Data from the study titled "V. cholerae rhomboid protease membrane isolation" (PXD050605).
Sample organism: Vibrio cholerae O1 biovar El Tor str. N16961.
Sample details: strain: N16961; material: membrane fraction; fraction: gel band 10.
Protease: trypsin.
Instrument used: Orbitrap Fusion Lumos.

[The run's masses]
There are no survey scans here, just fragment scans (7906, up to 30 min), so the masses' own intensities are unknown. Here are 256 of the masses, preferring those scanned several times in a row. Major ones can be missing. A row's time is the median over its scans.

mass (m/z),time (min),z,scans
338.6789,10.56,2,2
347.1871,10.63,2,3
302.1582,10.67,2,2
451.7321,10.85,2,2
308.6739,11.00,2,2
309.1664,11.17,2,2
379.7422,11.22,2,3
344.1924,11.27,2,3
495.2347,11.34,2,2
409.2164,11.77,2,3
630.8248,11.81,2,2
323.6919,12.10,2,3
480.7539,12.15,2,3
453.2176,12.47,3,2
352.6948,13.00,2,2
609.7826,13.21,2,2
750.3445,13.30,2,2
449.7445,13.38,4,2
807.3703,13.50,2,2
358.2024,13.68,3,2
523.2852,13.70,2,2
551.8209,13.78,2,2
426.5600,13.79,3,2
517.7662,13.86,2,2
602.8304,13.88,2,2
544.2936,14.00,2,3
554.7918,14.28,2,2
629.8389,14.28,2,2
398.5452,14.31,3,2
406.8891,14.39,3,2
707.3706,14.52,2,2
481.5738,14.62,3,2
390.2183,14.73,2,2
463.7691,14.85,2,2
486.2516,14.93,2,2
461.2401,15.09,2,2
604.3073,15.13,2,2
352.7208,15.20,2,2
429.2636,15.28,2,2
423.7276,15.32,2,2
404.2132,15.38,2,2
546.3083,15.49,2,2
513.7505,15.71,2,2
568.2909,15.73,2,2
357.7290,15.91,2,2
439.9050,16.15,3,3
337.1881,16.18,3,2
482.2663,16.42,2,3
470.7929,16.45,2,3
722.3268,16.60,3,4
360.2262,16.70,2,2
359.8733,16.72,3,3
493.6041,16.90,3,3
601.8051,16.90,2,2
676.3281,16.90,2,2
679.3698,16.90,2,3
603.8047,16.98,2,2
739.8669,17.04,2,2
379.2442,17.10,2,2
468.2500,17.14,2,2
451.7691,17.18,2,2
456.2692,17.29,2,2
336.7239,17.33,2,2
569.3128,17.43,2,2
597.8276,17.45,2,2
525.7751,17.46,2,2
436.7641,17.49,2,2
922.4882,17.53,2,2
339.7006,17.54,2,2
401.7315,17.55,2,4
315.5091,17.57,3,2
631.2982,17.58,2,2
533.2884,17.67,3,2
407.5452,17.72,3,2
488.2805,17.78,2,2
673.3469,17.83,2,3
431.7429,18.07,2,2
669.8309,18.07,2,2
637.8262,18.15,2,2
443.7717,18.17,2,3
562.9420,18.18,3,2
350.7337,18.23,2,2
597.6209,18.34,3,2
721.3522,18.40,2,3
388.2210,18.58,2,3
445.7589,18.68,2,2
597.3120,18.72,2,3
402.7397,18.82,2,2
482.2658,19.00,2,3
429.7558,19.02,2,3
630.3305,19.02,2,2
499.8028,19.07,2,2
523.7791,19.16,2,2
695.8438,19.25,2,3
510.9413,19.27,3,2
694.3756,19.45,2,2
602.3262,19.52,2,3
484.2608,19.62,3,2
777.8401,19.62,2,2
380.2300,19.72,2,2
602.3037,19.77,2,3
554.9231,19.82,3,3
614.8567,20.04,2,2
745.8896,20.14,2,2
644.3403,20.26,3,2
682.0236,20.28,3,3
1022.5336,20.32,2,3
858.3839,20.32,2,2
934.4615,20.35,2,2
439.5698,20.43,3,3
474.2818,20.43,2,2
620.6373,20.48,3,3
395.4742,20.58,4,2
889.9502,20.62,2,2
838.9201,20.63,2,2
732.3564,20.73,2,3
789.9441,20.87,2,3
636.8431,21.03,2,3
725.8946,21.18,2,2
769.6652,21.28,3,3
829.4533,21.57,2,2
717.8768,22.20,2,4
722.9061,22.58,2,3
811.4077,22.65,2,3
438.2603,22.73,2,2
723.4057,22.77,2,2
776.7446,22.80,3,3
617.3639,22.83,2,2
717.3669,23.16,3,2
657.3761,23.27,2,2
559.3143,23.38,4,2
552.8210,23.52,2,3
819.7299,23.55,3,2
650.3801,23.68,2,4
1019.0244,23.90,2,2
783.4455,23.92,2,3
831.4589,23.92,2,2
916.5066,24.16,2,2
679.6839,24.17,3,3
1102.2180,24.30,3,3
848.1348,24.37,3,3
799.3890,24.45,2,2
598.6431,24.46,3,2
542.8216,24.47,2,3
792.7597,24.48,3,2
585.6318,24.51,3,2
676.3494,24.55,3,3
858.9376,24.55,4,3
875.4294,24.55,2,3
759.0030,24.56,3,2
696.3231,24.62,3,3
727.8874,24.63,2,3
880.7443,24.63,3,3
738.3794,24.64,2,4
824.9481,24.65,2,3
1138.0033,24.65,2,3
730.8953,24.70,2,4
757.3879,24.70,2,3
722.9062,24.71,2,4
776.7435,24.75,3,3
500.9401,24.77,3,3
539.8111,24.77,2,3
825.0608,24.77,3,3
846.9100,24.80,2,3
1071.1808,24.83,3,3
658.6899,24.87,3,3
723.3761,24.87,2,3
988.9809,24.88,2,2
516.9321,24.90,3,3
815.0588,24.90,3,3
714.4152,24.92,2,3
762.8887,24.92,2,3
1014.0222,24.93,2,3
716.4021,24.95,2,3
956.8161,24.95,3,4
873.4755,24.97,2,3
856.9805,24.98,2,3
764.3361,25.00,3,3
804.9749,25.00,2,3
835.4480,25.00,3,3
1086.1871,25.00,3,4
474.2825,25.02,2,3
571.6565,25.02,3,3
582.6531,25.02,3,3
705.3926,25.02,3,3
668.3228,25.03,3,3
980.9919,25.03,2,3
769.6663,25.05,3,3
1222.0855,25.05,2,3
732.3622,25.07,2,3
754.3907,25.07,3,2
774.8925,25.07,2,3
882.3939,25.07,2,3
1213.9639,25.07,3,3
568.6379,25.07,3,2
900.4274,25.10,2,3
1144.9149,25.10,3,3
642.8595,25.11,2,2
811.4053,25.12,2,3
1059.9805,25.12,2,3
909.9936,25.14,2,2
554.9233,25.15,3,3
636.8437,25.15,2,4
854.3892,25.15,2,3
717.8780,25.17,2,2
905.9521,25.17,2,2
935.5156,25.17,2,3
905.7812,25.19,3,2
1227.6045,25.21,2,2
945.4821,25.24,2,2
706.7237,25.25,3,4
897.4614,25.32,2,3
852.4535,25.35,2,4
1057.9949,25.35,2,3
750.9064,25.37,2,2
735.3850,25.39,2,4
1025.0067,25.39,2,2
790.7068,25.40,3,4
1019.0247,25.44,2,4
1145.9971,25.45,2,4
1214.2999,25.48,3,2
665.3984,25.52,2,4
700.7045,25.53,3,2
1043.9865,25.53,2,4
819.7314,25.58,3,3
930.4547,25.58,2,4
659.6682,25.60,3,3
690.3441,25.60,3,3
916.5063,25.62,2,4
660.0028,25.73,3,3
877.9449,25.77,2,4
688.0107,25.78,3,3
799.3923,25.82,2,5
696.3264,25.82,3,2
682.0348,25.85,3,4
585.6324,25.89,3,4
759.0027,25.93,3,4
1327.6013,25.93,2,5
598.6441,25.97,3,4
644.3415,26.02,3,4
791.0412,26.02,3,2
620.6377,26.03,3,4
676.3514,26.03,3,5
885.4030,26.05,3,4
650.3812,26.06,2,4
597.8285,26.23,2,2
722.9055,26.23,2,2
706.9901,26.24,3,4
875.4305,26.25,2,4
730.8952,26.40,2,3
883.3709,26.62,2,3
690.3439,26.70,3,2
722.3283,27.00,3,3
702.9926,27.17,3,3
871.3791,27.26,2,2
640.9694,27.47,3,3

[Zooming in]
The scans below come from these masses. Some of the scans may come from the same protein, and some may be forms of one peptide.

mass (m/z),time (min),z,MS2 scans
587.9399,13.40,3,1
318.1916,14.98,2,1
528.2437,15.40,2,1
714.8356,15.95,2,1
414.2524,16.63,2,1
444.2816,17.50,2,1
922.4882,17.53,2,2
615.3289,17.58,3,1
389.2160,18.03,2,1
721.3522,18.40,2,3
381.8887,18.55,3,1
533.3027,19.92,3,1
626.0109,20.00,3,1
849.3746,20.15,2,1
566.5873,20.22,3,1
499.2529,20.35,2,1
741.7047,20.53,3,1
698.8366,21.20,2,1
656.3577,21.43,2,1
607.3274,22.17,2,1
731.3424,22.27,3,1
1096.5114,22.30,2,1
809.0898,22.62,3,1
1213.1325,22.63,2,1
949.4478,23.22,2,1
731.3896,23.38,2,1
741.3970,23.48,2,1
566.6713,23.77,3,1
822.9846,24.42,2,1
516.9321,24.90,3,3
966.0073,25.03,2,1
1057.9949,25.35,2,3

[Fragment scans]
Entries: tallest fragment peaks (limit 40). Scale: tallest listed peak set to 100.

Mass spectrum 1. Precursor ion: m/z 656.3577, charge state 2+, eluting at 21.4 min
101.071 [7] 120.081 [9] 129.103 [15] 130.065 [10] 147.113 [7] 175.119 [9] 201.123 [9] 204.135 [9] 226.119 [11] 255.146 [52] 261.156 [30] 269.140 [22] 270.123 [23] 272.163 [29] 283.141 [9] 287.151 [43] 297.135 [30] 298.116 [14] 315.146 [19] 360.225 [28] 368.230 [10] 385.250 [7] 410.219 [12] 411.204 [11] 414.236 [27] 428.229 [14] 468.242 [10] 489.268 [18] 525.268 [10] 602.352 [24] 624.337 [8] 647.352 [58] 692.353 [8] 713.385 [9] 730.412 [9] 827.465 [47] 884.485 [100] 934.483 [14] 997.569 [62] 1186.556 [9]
Candidates: {"QWLGPQLEVGGK": "99%"}
Peak identities: y9+ = 884.485 | y10+ = 997.569 | prec-H2O++ = 647.352 | y8+ = 827.465 | a2+ = 287.151 | y3+ = 261.156 | b2-H2O+ = 297.135 | y4+ = 360.225 | y8++ = 414.236 | y6+ = 602.352 | b2+ = 315.146 | y5+ = 489.268 | y1-H2O+ = 129.103 | b8-H2O+ = 934.483 | b3+ = 428.229 | b2-NH3+ = 298.116 | b3-H2O+ = 410.219 | int. PQ = 226.119 | b3-NH3+ = 411.204 | int. GPQ = 283.141 | y7-NH3+ = 713.385 | y7+ = 730.412 | y2+ = 204.135 | int. PQLEVG = 624.337 | b6-H2O+ = 692.353 | a1+ = 101.071 | y1+ = 147.113

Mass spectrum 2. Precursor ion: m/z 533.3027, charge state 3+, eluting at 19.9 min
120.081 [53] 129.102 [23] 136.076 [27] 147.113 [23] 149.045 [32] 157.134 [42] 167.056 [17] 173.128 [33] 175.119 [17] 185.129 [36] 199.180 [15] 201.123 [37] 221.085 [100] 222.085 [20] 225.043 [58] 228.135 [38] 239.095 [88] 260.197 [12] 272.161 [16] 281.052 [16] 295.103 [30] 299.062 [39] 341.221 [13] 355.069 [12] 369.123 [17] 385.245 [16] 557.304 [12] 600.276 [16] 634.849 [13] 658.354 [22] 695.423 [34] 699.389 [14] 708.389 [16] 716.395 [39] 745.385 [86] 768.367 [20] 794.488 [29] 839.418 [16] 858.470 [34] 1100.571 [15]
Candidates: {"LSLALNQLSTSSHVK": "99%"}
Peak identities: y7+ = 745.385 | b2+ = 201.123 | y8+ = 858.470 | a2+ = 173.128 | y1+ = 147.113 | y1-H2O+ = 129.102 | y6+ = 658.354 | int. SLA = 272.161 | b4+ = 385.245 | y10+ = 1100.571 | y13++ = 699.389 | y5+ = 557.304

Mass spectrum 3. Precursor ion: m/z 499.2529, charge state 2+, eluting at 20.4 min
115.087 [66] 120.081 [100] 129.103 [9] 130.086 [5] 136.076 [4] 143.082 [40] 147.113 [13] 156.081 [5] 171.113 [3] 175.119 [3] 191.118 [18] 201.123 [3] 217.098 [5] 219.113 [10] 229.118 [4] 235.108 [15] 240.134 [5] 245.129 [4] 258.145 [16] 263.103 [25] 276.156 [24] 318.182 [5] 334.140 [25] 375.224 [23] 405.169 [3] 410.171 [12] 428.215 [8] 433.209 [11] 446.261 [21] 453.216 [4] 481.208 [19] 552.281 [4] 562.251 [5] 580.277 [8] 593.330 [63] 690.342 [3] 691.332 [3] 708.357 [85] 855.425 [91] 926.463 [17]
Candidates: {"AAFDFAVEK": "99%"}
Peak identities: immonium F = 120.081 | y7+ = 855.425 | y6+ = 708.357 | a2+ = 115.087 | y5+ = 593.330 | b2+ = 143.082 | int. FD = 263.103 | int. AFD = 334.140 | y2+ = 276.156 | y3+ = 375.224 | y4+ = 446.261 | int. AFDF = 481.208 | int. AF-CO = 191.118 | y8+ = 926.463 | y2-H2O+ = 258.145 | int. FD-CO = 235.108 | y1+ = 147.113 | int. FDF = 410.171 | int. DFAV = 433.209 | int. AF = 219.113 | y1-H2O+ = 129.103 | y7++ = 428.215 | int. FAV = 318.182 | y1-NH3+ = 130.086 | int. VE = 229.118 | y6-H2O+ = 690.342 | int. AV = 171.113 | int. VE-CO = 201.123 | y6-NH3+ = 691.332

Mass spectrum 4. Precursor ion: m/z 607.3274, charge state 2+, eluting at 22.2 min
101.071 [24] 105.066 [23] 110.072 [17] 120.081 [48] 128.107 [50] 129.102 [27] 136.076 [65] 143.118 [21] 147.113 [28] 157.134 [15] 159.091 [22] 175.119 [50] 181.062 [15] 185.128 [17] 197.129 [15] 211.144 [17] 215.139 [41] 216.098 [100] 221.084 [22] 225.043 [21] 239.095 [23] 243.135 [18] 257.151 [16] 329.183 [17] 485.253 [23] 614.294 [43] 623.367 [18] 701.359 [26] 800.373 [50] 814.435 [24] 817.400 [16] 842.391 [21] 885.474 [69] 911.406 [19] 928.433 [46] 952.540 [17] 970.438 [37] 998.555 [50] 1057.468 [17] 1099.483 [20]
Candidates: {"SQIAIYDYLK": "99%"}
Peak identities: b2+ = 216.098 | y7+ = 885.474 | immonium Y = 136.076 | y8+ = 998.555 | y1+ = 147.113 | y1-H2O+ = 129.102 | y5+ = 701.359 | y6+ = 814.435 | immonium Q = 101.071 | b3+ = 329.183

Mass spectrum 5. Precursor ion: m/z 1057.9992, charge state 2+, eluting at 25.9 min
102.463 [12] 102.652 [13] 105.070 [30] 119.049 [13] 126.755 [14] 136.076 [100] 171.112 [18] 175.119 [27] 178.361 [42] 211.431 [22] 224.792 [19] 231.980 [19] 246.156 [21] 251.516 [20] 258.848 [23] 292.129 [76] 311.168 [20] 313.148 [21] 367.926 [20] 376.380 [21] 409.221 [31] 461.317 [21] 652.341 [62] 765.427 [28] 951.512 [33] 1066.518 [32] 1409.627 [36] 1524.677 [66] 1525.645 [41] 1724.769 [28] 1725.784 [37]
Candidates: {"AGYVSIDNNDDWLGSVYAR": "90%"}
Peak identities: immonium Y = 136.076 | b3+ = 292.129 | y13+ = 1524.677 | y6+ = 652.341 | y15+ iso1 = 1725.784 | y12+ = 1409.627 | y8+ = 951.512 | y9+ = 1066.518 | y3+ = 409.221 | y7+ = 765.427 | y15+ = 1724.769 | y1+ = 175.119 | y2+ = 246.156 | int. LG = 171.112

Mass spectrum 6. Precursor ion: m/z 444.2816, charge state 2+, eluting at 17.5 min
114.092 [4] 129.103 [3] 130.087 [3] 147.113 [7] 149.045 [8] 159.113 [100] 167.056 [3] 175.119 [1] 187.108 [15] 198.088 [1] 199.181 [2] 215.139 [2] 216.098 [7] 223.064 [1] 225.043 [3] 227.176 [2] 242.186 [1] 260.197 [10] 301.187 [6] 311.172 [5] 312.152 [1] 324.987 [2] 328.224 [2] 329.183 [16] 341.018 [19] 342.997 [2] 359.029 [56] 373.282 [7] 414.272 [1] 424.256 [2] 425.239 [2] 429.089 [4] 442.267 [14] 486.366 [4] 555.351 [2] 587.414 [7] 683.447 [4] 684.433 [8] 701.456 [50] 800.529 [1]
Candidates: {"SVNTLIIK": "99%"}
Peak identities: a2+ = 159.113 | y6+ = 701.456 | int. NTL = 329.183 | b2+ = 187.108 | int. NTLI = 442.267 | y2+ = 260.197 | y6-NH3+ = 684.433 | int. NT = 216.098 | y3+ = 373.282 | y5+ = 587.414 | y1+ = 147.113 | int. NTL-H2O = 311.172 | y6-H2O+ = 683.447 | y4+ = 486.366 | y1-H2O+ = 129.103 | y1-NH3+ = 130.087 | int. TLI = 328.224 | int. TL = 215.139 | int. LI-CO = 199.181 | int. LI = 227.176 | y7+ = 800.529 | y2-H2O+ = 242.186 | int. NT-H2O = 198.088

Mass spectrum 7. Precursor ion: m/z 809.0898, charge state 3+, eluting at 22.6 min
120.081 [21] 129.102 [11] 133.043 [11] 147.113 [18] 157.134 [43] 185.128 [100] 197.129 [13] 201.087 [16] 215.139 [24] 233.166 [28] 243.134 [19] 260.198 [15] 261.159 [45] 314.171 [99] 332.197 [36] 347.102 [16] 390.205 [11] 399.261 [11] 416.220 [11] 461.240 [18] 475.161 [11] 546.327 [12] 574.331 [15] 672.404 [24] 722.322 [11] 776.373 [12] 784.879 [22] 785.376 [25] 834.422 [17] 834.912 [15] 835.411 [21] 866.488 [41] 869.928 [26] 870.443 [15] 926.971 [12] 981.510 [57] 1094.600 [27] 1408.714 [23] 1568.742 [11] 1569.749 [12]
Candidates: {"LAEIFIAVC(cam)GEQLDGHGQNLIK": "98%"}
Peak identities: b2+ = 185.128 | b3+ = 314.171 | y9+ = 981.510 | int. IF = 261.159 | a2+ = 157.134 | y8+ = 866.488 | int. FIA = 332.197 | int. IF-CO = 233.166 | y10+ = 1094.600 | y16++ = 869.928 | y14++ iso1 = 785.376 | int. EI-CO = 215.139 | y6+ = 672.404 | y13+ = 1408.714 | y14++ = 784.879 | immonium F = 120.081 | int. EI = 243.134 | y1+ = 147.113 | int. AEIF = 461.240 | y15++ = 834.422 | int. C(cam)GE = 347.102 | int. AE = 201.087 | b5+ = 574.331 | y2+ = 260.198 | a5+ = 546.327 | y14-NH3++ = 776.373 | y14+ iso1 = 1569.749 | y1-H2O+ = 129.102 | immonium C(cam) = 133.043 | y14+ = 1568.742 | int. C(cam)GEQ = 475.161 | int. EIF = 390.205

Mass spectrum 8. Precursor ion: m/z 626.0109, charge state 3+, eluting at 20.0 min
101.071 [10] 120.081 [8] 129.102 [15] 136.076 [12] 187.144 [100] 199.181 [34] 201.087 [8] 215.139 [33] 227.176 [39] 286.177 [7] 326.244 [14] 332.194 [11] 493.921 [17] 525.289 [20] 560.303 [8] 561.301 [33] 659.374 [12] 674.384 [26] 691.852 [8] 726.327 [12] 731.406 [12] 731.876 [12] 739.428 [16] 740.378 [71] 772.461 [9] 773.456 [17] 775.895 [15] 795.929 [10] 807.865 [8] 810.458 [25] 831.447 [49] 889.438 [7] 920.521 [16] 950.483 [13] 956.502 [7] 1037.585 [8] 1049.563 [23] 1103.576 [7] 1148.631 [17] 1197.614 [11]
Candidates: {"TLAEGQKVEFVITQGQK": "99%"}
Peak identities: a2+ = 187.144 | y15++ = 831.447 | b2+ = 215.139 | y5+ = 561.301 | y6+ = 674.384 | y9+ = 1049.563 | y9++ = 525.289 | y7+ = 773.456 | y10+ = 1148.631 | y8+ = 920.521 | y1-H2O+ = 129.102 | y13++ = 731.406 | y3+ = 332.194 | immonium Q = 101.071 | y14++ = 795.929 | immonium F = 120.081 | int. AE = 201.087 | b10+ = 1103.576 | b9+ = 956.502 | b3+ = 286.177

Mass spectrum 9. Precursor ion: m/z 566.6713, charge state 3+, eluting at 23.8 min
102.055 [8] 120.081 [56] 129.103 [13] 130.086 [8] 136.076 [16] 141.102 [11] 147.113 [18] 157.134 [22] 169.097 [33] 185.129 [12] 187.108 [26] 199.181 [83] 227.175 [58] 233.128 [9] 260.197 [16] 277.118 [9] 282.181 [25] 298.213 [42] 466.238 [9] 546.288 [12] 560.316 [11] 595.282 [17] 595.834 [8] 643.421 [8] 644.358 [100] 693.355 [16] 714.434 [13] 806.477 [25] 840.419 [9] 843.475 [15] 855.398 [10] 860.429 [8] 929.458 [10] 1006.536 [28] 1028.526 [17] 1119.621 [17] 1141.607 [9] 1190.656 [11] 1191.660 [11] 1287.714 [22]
Candidates: {"LLAIPALYEHFAVLK": "99%"}
Peak identities: y11++ = 644.358 | a2+ = 199.181 | b2+ = 227.175 | immonium F = 120.081 | b3+ = 298.213 | int. PA = 169.097 | y8+ = 1006.536 | int. AIP = 282.181 | int. LA-CO = 157.134 | y11+ = 1287.714 | y1+ = 147.113 | y9+ = 1119.621 | immonium Y = 136.076 | y2+ = 260.197 | y7+ = 843.475 | y6+ = 714.434 | y1-H2O+ = 129.103 | int. LA = 185.129 | y10+ iso1 = 1191.660 | y10+ = 1190.656 | int. PA-CO = 141.102 | y9++ = 560.316 | y1-NH3+ = 130.086 | y10++ = 595.834 | immonium E = 102.055

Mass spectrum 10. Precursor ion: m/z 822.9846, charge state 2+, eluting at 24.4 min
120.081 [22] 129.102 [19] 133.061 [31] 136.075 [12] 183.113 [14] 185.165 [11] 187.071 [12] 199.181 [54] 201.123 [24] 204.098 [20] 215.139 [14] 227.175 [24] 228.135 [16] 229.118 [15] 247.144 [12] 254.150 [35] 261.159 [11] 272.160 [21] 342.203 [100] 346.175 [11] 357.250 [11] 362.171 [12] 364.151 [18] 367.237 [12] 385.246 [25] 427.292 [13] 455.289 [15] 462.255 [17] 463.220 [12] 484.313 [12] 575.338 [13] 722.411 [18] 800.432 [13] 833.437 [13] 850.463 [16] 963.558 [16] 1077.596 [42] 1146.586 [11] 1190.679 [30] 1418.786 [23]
Candidates: {"IIDILNIQFIDTVK": "99%"}
Peak identities: b3+ = 342.203 | a2+ = 199.181 | y9+ = 1077.596 | y10+ = 1190.679 | b2+ = 227.175 | int. TV = 201.123 | y12+ = 1418.786 | immonium F = 120.081 | y1-H2O+ = 129.102 | y6+ = 722.411 | y4+ = 462.255 | y7+ = 850.463 | y8+ = 963.558 | int. LN = 228.135 | b4+ = 455.289 | int. ID = 229.118 | int. TV-H2O = 183.113 | a4+ = 427.292 | y5+ = 575.338 | y7-NH3+ = 833.437 | int. FI = 261.159

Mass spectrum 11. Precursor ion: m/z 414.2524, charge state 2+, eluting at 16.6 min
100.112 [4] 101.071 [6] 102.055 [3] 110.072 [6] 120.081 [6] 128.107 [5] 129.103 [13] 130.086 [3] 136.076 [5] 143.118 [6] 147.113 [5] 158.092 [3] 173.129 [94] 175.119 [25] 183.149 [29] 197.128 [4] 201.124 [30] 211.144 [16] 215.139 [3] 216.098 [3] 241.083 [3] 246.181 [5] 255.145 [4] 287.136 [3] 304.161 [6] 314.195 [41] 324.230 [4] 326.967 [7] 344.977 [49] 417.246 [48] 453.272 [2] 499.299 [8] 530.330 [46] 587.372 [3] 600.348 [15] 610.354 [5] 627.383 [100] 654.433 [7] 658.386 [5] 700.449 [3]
Candidates: {"TVPLIER": "99%"}
Peak identities: y5+ = 627.383 | a2+ = 173.129 | y3+ = 417.246 | y4+ = 530.330 | y5++ = 314.195 | b2+ = 201.124 | int. PL-CO = 183.149 | y1+ = 175.119 | int. PL = 211.144 | y2+ = 304.161 | y5-NH3+ = 610.354 | int. VP = 197.128 | int. PLI = 324.230 | y1-NH3+ = 158.092 | y2-NH3+ = 287.136 | immonium E = 102.055 | int. PLIE = 453.272

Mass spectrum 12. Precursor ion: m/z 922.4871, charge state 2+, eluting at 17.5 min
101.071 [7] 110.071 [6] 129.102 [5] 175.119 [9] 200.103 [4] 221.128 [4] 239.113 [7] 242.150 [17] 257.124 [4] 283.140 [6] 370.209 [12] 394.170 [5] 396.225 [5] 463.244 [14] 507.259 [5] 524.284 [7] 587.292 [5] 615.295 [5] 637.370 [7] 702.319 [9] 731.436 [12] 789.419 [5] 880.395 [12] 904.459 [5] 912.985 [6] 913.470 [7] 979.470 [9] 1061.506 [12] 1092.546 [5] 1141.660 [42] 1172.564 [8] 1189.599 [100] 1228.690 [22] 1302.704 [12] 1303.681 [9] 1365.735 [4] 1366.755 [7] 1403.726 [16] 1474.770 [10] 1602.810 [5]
Candidates: {"LQQATLPIVSNTDC(cam)RK": "99%"}
Peak identities: y10+ = 1189.599 | b2+ = 242.150 | y12+ = 1403.726 | y3+ = 463.244 | y7+ = 880.395 | b3+ = 370.209 | y13+ = 1474.770 | y8+ = 979.470 | y10-NH3+ = 1172.564 | immonium Q = 101.071 | b5-H2O+ = 524.284 | b6-H2O+ = 637.370 | y1-H2O+ = 129.102 | y9+ = 1092.546 | int. QQ = 257.124 | int. QA = 200.103

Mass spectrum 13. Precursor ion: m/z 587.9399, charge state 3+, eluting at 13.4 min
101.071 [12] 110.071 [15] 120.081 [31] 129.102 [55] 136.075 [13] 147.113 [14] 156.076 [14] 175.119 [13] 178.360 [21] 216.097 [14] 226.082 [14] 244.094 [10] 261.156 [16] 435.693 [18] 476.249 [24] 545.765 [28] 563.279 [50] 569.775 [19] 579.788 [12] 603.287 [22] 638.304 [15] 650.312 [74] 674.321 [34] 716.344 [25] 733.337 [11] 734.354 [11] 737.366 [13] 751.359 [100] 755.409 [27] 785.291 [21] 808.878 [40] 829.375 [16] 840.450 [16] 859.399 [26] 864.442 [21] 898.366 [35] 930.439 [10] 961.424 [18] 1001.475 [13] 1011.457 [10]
Candidates: {"NEQM(ox)HELLTSSGSANK": "99%"}
Peak identities: y8+ = 751.359 | y7+ = 650.312 | y1-H2O+ = 129.102 | y6+ = 563.279 | b7+ = 898.366 | y5+ = 476.249 | b6+ = 785.291 | y9+ = 864.442 | y2+ = 261.156 | immonium H = 110.071 | b2-H2O+ = 226.082 | a2+ = 216.097 | y1+ = 147.113 | immonium Q = 101.071 | b2+ = 244.094 | b8+ = 1011.457

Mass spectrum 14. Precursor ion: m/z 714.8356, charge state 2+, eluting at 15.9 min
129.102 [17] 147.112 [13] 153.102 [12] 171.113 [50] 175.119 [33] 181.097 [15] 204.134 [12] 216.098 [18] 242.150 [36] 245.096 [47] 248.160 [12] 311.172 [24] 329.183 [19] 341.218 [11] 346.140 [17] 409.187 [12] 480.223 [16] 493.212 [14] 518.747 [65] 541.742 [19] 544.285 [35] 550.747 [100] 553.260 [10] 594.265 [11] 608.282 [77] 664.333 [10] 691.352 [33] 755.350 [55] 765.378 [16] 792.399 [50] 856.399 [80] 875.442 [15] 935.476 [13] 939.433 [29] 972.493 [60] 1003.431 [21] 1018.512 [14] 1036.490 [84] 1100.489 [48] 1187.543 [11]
Candidates: {"IGASPM(ox)TFGAAM(ox)SR": "99%"}
Peak identities: y10++ = 550.747 | y10-CH4SO+ = 1036.490 | y8+ = 856.399 | y6+ = 608.282 | y10-CH4SO++ = 518.747 | y7+ = 755.350 | y8-CH4SO+ = 792.399 | b2+ = 171.113 | y10+ = 1100.489 | int. PM(ox) = 245.096 | b3+ = 242.150 | y6-CH4SO+ = 544.285 | y1+ = 175.119 | y7-CH4SO+ = 691.352 | y9-CH4SO+ = 939.433 | b4-H2O+ = 311.172 | y9+ = 1003.431 | b4+ = 329.183 | y10-H2O++ = 541.742 | int. GAS = 216.098 | int. PM(ox)T = 346.140 | y4+ = 480.223 | y9-H2O++ = 493.212 | b2-H2O+ = 153.102 | y3+ = 409.187 | y11++ = 594.265

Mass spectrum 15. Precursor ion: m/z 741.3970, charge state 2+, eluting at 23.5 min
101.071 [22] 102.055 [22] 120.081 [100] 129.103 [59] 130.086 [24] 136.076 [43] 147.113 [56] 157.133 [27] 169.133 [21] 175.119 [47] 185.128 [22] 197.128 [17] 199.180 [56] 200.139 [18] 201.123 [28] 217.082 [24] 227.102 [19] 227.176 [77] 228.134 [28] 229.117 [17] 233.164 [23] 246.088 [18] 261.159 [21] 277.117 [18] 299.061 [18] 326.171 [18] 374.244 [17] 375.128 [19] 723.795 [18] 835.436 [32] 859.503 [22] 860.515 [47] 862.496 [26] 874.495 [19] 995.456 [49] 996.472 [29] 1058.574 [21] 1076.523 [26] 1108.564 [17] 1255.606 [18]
Candidates: {"ILFIC(cam)GGAFAGLDK": "90%"}
Peak identities: immonium F = 120.081 | b2+ = 227.176 | y1-H2O+ = 129.103 | a2+ = 199.180 | y1+ = 147.113 | y10+ = 995.456 | y9+ = 835.436 | y1-NH3+ = 130.086 | y12+ = 1255.606 | b3+ = 374.244 | y11+ = 1108.564

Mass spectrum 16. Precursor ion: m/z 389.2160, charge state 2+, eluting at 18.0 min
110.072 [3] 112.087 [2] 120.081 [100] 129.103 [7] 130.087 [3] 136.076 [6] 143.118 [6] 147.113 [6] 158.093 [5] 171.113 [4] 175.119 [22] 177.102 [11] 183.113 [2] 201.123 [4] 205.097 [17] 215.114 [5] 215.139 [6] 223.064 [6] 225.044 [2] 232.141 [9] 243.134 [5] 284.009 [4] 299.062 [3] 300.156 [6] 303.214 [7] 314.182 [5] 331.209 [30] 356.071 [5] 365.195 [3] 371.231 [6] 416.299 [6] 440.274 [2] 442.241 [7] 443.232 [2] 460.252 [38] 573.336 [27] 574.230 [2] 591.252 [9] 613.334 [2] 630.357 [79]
Candidates: {"FGLEVGR": "99%"}
Peak identities: immonium F = 120.081 | y6+ = 630.357 | y4+ = 460.252 | y3+ = 331.209 | y5+ = 573.336 | y1+ = 175.119 | b2+ = 205.097 | a2+ = 177.102 | y2+ = 232.141 | y4-H2O+ = 442.241 | int. LE-CO = 215.139 | int. GL-CO = 143.118 | int. GLE = 300.156 | y2-NH3+ = 215.114 | int. LE = 243.134 | y3-NH3+ = 314.182 | y1-NH3+ = 158.093 | int. GL = 171.113 | y6-NH3+ = 613.334 | immonium R-NH3 = 112.087

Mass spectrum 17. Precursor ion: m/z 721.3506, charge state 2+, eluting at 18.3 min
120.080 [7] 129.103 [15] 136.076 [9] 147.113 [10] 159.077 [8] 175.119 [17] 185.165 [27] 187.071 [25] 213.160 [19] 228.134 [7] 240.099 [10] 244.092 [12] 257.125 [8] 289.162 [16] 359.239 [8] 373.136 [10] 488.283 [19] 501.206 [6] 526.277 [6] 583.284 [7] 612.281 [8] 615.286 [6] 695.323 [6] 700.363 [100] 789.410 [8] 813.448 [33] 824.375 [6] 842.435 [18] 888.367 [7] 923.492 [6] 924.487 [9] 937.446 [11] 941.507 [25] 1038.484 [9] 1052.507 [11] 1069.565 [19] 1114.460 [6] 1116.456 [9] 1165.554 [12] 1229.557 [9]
Candidates: {"DAGEQQLPDEALR": "99%"}
Peak identities: y6+ = 700.363 | y7+ = 813.448 | y8+ = 941.507 | b2+ = 187.071 | y4+ = 488.283 | y9+ = 1069.565 | y1+ = 175.119 | b3+ = 244.092 | b4+ = 373.136 | y8-NH3+ = 924.487 | a2+ = 159.077 | int. QQ = 257.125 | y3+ = 359.239 | y9-H2O++ = 526.277 | y8-H2O+ = 923.492

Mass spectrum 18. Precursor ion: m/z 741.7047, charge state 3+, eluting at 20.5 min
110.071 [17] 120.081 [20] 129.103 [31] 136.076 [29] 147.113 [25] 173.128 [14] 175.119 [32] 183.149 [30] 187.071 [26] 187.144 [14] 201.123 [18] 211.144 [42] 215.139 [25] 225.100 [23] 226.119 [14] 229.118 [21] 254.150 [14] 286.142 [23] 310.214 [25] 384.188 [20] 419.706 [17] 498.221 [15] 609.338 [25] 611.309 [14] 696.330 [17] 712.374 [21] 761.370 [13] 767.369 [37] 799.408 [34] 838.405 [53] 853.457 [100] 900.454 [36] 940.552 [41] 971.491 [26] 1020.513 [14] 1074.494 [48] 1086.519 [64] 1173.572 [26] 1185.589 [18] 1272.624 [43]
Candidates: {"SHDALTAAALSVDATSGETHLR": "99%"}
Peak identities: y10+ = 1086.519 | b9+ = 838.405 | y12+ = 1272.624 | b8+ = 767.369 | y8+ = 900.454 | y7+ = 799.408 | y1+ = 175.119 | y9+ = 971.491 | int. DA = 187.071 | int. LT = 215.139 | b2+ = 225.100 | int. VDA = 286.142 | y6+ = 712.374 | b8++ = 384.188 | y11+ = 1185.589 | int. LS = 201.123 | b9++ = 419.706 | b7+ = 696.330 | immonium H = 110.071 | b11-H2O+ = 1020.513 | int. LS-CO = 173.128 | int. LT-CO = 187.144

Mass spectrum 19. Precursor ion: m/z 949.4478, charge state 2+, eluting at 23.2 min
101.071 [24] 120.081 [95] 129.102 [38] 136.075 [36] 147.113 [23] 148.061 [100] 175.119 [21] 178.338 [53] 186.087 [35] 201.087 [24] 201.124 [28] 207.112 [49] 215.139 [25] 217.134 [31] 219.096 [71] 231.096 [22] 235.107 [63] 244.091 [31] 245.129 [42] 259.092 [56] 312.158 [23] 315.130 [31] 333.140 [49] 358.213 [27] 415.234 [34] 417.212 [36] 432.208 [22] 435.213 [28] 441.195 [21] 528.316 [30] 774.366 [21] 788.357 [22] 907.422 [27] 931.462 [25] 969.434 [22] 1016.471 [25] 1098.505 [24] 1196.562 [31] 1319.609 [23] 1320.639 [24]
Candidates: {"AYVTLNEGQDLDFVGGAE": "90%"}
Peak identities: y1+ = 148.061 | immonium F = 120.081 | y2+ = 219.096 | b2+ = 235.107 | a2+ = 207.112 | y4+ = 333.140 | immonium Y = 136.075 | b4-H2O+ = 417.212 | int. GQ = 186.087 | y4-H2O+ = 315.130 | int. NE = 244.091 | int. VT = 201.124 | int. TL = 215.139 | immonium Q = 101.071 | y2-H2O+ = 201.087 | b12+ = 1319.609 | y5+ = 432.208 | b7-NH3+ = 774.366

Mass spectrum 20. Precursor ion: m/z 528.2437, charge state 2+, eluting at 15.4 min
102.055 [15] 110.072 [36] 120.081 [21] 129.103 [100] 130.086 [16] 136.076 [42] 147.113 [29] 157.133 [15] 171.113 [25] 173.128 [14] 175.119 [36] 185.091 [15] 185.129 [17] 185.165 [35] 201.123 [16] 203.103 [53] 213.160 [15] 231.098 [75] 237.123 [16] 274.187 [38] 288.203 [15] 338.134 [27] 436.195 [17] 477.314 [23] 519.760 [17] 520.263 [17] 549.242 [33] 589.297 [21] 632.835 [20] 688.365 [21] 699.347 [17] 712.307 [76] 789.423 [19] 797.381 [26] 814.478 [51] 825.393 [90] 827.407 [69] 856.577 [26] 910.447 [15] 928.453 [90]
Candidates: {"TEIYC(cam)DVR": "99%"}
Peak identities: y6+ = 825.393 | y5+ = 712.307 | b2+ = 231.098 | a2+ = 203.103 | immonium Y = 136.076 | y2+ = 274.187 | y1+ = 175.119 | y4+ = 549.242 | immonium E = 102.055

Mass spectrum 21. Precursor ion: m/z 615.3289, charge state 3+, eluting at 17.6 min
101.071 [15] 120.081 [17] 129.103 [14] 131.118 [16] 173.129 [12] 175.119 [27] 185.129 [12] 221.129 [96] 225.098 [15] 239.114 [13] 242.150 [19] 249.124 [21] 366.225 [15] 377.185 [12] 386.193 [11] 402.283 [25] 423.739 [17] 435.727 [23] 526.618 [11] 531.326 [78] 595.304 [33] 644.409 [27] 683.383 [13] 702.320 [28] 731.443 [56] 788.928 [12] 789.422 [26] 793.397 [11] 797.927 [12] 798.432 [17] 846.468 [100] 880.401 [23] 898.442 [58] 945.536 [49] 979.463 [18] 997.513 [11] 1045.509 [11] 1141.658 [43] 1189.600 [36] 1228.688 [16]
Same neutral mass as scan 12, in a different charge state and at about the same time. Shared peaks include scan 12's b2+, y7+, y8+ and y10+.
Candidates: {"LQQATLPIVSNTDC(cam)RK": "90%"}
Peak identities: y10+ = 1189.600 | y10++ = 595.304 | y7+ = 880.401 | b2+ = 242.150 | y8+ = 979.463 | immonium Q = 101.071 | y1-H2O+ = 129.103 | y14-NH3++ = 793.397
Looks chimeric with: TFQTHSPVVDSIEVKR, charge 3, m/z 615.00; its peaks: y1+ = 175.119 | b2+ = 249.124 | b3+ = 377.185 | y3+ = 402.283 | y4+ = 531.326 | y5+ = 644.409 | b6+ = 702.320 | y6+ = 731.443 | y7+ = 846.468 | b8+ = 898.442 | y8+ = 945.536 | b9+ = 997.513 | y10+ = 1141.658 | y11+ = 1228.688

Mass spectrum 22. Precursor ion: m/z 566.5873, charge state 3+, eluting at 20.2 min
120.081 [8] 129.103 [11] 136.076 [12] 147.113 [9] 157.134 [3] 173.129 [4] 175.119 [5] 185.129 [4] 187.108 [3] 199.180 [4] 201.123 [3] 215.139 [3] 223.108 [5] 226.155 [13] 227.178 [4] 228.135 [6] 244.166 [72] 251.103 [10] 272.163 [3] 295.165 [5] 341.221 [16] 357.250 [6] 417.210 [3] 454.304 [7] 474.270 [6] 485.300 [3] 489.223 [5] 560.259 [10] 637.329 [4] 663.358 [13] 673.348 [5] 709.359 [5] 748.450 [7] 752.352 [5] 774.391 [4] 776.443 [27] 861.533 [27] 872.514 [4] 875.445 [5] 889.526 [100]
Candidates: {"TVM(ox)SNFSYDYVEAR": "90%"}
Peak identities: immonium Y = 136.076 | immonium F = 120.081 | y4+ = 474.270 | y1+ = 175.119 | y6+ = 752.352 | y5+ = 637.329 | a2+ = 173.129 | b2+ = 201.123
Looks chimeric with: VTSHNGLLTTLAC(cam)GPR, charge 3, m/z 566.30; its peaks: y4+ = 489.223 | y5+ = 560.259 | y6+ = 673.348 | b7+ = 709.359 | y7+ = 774.391

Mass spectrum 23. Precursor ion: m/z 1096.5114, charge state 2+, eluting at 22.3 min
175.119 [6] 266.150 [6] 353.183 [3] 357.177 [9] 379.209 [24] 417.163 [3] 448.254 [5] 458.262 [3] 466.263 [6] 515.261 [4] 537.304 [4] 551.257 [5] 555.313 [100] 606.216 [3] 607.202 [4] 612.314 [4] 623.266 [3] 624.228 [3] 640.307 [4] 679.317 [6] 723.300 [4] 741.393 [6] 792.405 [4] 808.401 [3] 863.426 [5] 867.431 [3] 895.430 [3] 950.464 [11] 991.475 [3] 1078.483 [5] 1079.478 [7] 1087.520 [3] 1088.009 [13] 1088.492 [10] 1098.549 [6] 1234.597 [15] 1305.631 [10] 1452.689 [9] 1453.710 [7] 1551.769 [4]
Candidates: {"QENGPDVFAHFSAIQGDGFR": "99%"}
Peak identities: y3+ = 379.209 | y11+ = 1234.597 | y9+ = 950.464 | y12+ = 1305.631 | y13+ = 1452.689 | y1+ = 175.119 | y6+ = 679.317 | y5+ = 551.257 | y14+ = 1551.769 | b7-NH3+ = 723.300 | y7+ = 792.405 | b6-NH3+ = 624.228

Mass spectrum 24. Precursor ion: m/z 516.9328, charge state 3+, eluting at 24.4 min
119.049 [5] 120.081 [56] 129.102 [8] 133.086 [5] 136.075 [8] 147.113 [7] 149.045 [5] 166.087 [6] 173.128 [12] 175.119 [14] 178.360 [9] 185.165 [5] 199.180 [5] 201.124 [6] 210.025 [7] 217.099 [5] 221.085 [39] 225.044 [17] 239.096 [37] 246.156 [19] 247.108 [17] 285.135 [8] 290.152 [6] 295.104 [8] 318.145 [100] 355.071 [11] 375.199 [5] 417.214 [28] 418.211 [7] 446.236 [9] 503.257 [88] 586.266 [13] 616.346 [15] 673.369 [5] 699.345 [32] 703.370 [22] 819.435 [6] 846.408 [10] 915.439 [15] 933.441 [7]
Candidates: {"FHATELFSLGAEAR": "99%"}
Peak identities: y5+ = 503.257 | immonium F = 120.081 | b6+ = 699.345 | y8-NH3++ = 417.214 | y7+ = 703.370 | y2+ = 246.156 | y6+ = 616.346 | b8-H2O+ = 915.439 | y1+ = 175.119 | b5+ = 586.266 | int. SL-CO = 173.128 | b7+ = 846.408 | y4+ = 446.236 | b2+ = 285.135 | b8+ = 933.441 | int. SL = 201.124 | y3+ = 375.199

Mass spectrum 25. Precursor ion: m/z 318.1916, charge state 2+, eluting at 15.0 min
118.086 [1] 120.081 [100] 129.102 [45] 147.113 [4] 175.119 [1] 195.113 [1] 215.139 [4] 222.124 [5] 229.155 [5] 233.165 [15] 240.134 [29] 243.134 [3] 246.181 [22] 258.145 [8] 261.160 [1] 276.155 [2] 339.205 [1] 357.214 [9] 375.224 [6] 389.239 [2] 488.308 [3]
Candidates: unassigned

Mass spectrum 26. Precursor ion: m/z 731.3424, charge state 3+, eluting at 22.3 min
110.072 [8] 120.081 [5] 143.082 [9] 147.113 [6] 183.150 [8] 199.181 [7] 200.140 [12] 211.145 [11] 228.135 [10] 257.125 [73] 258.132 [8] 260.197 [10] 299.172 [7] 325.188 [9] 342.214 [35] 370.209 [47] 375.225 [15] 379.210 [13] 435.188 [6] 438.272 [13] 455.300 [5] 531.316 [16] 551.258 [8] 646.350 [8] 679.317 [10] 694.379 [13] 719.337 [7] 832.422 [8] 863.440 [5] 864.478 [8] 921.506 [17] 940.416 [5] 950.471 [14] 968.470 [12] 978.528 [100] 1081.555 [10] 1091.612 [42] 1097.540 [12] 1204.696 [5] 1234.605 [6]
Same neutral mass as scan 23, in a different charge state and at about the same time. Recurring here: that scan's y3+, y5+, y6+, y9+ and y11+.
Candidates: {"QENGPDVFAHFSAIQGDGFR": "90%"}
Peak identities: y9+ = 950.471 | y3+ = 379.210 | y10+ = 1097.540 | y6+ = 679.317 | immonium H = 110.072 | y5+ = 551.258 | y11+ = 1234.605 | y8+ = 863.440 | immonium F = 120.081 | b9-H2O+ = 940.416
Looks chimeric with: AANLIGGGLYGVDLK, charge 2, m/z 730.91; its peaks: b2+ = 143.082 | y1+ = 147.113 | b3+ = 257.125 | y2+ = 260.197 | b4+ = 370.209 | y3+ = 375.225 | y5+ = 531.316 | y6+ = 694.379 | y9+ = 921.506 | y10+ = 978.528 | y11+ = 1091.612 | y12+ = 1204.696

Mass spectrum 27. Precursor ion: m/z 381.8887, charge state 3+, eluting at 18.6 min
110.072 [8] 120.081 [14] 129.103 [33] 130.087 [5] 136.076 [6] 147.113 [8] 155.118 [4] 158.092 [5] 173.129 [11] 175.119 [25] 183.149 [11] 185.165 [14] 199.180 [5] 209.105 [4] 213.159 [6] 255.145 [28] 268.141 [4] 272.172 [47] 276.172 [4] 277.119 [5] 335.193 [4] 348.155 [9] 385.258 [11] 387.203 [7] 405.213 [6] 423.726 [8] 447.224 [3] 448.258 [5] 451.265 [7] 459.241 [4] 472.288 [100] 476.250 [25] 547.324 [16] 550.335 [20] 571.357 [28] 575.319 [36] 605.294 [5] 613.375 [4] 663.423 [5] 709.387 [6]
Candidates: {"LLAHFNISTK": "90%"}
Peak identities: y1-H2O+ = 129.103 | immonium F = 120.081 | immonium H = 110.072 | y1+ = 147.113 | y7++ = 423.726 | y6+ = 709.387 | y1-NH3+ = 130.087 | a2+ = 199.180 | y8++ = 459.241 | y3+ = 335.193
Looks chimeric with: KFEAVVSIPR, charge 3, m/z 382.56; its peaks: y1+ = 175.119 | y2+ = 272.172 | b2+ = 276.172 | y3+ = 385.258 | b3+ = 405.213 | y4+ = 472.288 | b4+ = 476.250 | y5+ = 571.357 | b5+ = 575.319

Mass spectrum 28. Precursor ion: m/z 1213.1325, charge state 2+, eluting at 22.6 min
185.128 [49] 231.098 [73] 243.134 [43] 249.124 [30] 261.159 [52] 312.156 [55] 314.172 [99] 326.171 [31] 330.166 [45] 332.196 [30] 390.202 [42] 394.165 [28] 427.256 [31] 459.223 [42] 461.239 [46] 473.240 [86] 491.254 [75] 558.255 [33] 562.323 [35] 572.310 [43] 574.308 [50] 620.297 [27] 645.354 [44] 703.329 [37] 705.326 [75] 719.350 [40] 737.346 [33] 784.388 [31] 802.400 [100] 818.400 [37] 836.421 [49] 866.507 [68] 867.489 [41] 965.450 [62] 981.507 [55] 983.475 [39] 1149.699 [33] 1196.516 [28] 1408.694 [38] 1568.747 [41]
The same neutral mass as scan 7, at another charge and at about the same time. Recurring here: that scan's b2+, b3+, y9+, y13+ and y14+.
Candidates: {"LAEIFIAVC(cam)GEQLDGHGQNLIK": "90%"}
Peak identities: b3+ = 314.172 | y9+ = 981.507 | b2+ = 185.128 | y14+ = 1568.747 | y13+ = 1408.694 | b4+ = 427.256

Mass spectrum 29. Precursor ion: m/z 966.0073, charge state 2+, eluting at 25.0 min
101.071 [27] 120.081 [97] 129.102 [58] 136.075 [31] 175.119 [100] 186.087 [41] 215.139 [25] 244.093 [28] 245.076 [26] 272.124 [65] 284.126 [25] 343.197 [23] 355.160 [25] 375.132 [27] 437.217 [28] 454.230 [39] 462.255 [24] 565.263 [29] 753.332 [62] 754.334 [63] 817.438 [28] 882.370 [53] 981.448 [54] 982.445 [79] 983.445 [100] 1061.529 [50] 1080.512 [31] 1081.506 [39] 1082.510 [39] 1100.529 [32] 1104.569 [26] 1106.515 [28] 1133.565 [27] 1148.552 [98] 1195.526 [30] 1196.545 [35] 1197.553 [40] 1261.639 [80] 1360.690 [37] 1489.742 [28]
Candidates: {"KVDVEVISATELSEQQR": "90%"}
Peak identities: y1+ = 175.119 | y10+ = 1148.552 | y11+ = 1261.639 | y9+ = 1061.529 | y12+ = 1360.690 | y13+ = 1489.742 | immonium Q = 101.071 | b9-H2O++ = 462.255 | b3+ = 343.197

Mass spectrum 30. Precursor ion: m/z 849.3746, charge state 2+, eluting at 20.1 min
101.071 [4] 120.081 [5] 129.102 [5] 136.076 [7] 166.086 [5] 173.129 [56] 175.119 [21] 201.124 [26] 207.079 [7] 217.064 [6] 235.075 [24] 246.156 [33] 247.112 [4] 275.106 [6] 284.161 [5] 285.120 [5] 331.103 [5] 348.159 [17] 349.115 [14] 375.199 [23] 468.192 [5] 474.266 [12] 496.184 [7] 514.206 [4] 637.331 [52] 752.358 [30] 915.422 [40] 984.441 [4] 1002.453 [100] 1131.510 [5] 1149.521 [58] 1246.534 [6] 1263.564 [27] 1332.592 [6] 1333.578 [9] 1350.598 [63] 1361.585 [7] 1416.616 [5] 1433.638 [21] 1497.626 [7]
Same neutral mass as scan 22, at another charge and at about the same time. Shared peaks include that scan's b2+, y1+, y4+, y5+ and y6+.
Candidates: {"TVM(ox)SNFSYDYVEAR": "99%"}
Peak identities: y8+ = 1002.453 | y11+ = 1350.598 | y9+ = 1149.521 | a2+ = 173.129 | y5+ = 637.331 | y7+ = 915.422 | y2+ = 246.156 | y6+ = 752.358 | y10+ = 1263.564 | b2+ = 201.124 | int. M(ox)S = 235.075 | y3+ = 375.199 | y1+ = 175.119 | y12-CH4SO+ = 1433.638 | b3+ = 348.159 | int. M(ox)SN = 349.115 | y4+ = 474.266 | y11-NH3+ = 1333.578 | y12+ = 1497.626 | int. M(ox)SNF = 496.184 | int. M(ox)S-CO = 207.079 | immonium Y = 136.076 | y10-NH3+ = 1246.534 | y11-H2O+ = 1332.592 | int. M(ox)S-H2O = 217.064 | b3-CH4SO+ = 284.161 | immonium F = 120.081 | y9-H2O+ = 1131.510 | y8-H2O+ = 984.441 | int. VM(ox) = 247.112

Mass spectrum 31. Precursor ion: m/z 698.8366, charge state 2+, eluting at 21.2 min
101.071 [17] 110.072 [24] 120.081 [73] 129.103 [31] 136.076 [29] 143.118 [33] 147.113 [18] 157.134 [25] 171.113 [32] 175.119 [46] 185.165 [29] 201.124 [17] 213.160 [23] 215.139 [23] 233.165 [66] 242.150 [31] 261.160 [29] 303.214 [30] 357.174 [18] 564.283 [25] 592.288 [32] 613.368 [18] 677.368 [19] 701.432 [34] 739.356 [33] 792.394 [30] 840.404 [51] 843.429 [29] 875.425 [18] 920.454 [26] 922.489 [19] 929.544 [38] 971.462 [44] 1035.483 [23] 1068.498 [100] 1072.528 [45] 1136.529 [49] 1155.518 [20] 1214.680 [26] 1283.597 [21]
Compared with scan 14, this peptide measures about 32.00 Da lighter. Recurring here: that scan's b2+, b3+ and y1+. Moved by the same mass: scan 14's y10+ to 1068.498.
Candidates: {"IGASPMTFGAAMSR": "99%"}
Peak identities: y10+ = 1068.498 | immonium F = 120.081 | y8+ = 840.404 | y1+ = 175.119 | y7+ = 739.356 | a2+ = 143.118 | y6+ = 592.288 | b2+ = 171.113 | b3+ = 242.150 | y13+ = 1283.597

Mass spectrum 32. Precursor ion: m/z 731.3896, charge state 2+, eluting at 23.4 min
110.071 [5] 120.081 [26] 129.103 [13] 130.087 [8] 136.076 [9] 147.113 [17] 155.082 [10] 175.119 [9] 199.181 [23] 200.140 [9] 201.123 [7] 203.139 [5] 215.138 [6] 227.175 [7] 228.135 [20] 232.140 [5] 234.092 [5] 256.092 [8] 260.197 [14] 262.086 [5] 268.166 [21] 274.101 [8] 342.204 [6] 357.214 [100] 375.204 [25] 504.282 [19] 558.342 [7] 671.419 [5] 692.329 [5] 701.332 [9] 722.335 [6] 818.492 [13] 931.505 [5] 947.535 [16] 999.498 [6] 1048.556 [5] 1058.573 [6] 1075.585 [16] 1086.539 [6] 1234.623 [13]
Candidates: {"GTDIQEFINIVGR": "99%"}
Peak identities: immonium F = 120.081 | int. FIN = 375.204 | y8+ = 947.535 | y9+ = 1075.585 | y7+ = 818.492 | y1+ = 175.119 | b3-H2O+ = 256.092 | b3+ = 274.101 | y5+ = 558.342 | y9-NH3+ = 1058.573 | y6+ = 671.419 | y2+ = 232.140

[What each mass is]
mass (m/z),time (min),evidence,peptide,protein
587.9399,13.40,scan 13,NEQM(ox)HELLTSSGSANK,atpH
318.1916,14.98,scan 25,unlabelled,-
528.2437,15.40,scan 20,TEIYC(cam)DVR,hemA
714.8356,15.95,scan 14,IGASPM(ox)TFGAAM(ox)SR,Outer membrane protein beta-barrel domain-containing protein (Q9KSV2)
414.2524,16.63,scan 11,TVPLIER,ppk
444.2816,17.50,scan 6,SVNTLIIK,rplW
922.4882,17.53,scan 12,LQQATLPIVSNTDC(cam)RK,"Chymotrypsinogen B (P00767) of Bos taurus, a contaminant"
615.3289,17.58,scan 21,LQQATLPIVSNTDC(cam)RK,"Chymotrypsinogen B (P00767) of Bos taurus, a contaminant"
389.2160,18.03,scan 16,FGLEVGR,Lipoprotein (Q9KSY1)
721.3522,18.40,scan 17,DAGEQQLPDEALR,rsmI
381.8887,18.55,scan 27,LLAHFNISTK,rsmI
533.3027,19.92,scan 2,LSLALNQLSTSSHVK,hemA
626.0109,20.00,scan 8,TLAEGQKVEFVITQGQK,Cold shock DNA-binding domain protein (Q9KMY2)
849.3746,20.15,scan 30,TVM(ox)SNFSYDYVEAR,Outer membrane protein beta-barrel domain-containing protein (Q9KSV2)
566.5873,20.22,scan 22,TVM(ox)SNFSYDYVEAR,Outer membrane protein beta-barrel domain-containing protein (Q9KSV2)
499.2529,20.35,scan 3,AAFDFAVEK,atpH
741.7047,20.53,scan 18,SHDALTAAALSVDATSGETHLR,rpmF
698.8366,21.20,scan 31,IGASPMTFGAAMSR,Outer membrane protein beta-barrel domain-containing protein (Q9KSV2)
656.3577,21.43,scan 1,QWLGPQLEVGGK,Outer membrane protein beta-barrel domain-containing protein (Q9KSV2)
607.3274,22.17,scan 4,SQIAIYDYLK,ppk
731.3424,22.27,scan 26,QENGPDVFAHFSAIQGDGFR,Cold shock DNA-binding domain protein (Q9KMY2)
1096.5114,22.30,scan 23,QENGPDVFAHFSAIQGDGFR,Cold shock DNA-binding domain protein (Q9KMY2)
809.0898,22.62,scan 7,LAEIFIAVC(cam)GEQLDGHGQNLIK,atpH
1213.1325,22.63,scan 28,LAEIFIAVC(cam)GEQLDGHGQNLIK,atpH
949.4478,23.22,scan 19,AYVTLNEGQDLDFVGGAE,rplW
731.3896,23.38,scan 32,GTDIQEFINIVGR,epsD
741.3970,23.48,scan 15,ILFIC(cam)GGAFAGLDK,clpX
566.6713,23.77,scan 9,LLAIPALYEHFAVLK,atpH
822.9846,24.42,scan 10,IIDILNIQFIDTVK,ppk
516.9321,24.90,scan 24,FHATELFSLGAEAR,Outer membrane protein beta-barrel domain-containing protein (Q9KSV2)
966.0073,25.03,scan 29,KVDVEVISATELSEQQR,atpH
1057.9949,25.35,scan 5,AGYVSIDNNDDWLGSVYAR,Outer membrane protein beta-barrel domain-containing protein (Q9KSV2)

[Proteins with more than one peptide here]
- Scans 1, 5, 14, 22, 24, 30 and 31: 5 peptides of Outer membrane protein beta-barrel domain-containing protein (VC_1154, Q9KSV2). These scans cover residues 27-54 and 121-165 of its 182 residues.
- Scans 2 and 20: 2 peptides of Glutamyl-tRNA reductase (hemA, Q9KQ24). These scans cover residues 28-42 and 53-60 of its 419 residues.
- Scans 3, 7, 9, 13, 28 and 29: 5 peptides of ATP synthase subunit delta (atpH, Q9KNH2). These scans cover residues 14-22, 41-78, 86-100 and 106-122 of its 177 residues.
- Scans 4, 10 and 11: 3 peptides of Polyphosphate kinase (ppk, Q9KU07). These scans cover residues 29-35, 635-648 and 671-680 of its 701 residues.
- Scans 6 and 19: 2 peptides of Large ribosomal subunit protein uL23 (rplW, Q9KNY6). These scans cover residues 57-64 and 83-100 of its 100 residues.
- Scans 8, 23 and 26: 2 peptides of Cold shock DNA-binding domain protein (VC_A0184, Q9KMY2). These scans cover residues 23-59 of its 69 residues.
- Scans 17 and 27: 2 peptides of Ribosomal RNA small subunit methyltransferase I (rsmI, Q9KUD9). These scans cover residues 52-61 and 237-249 of its 288 residues.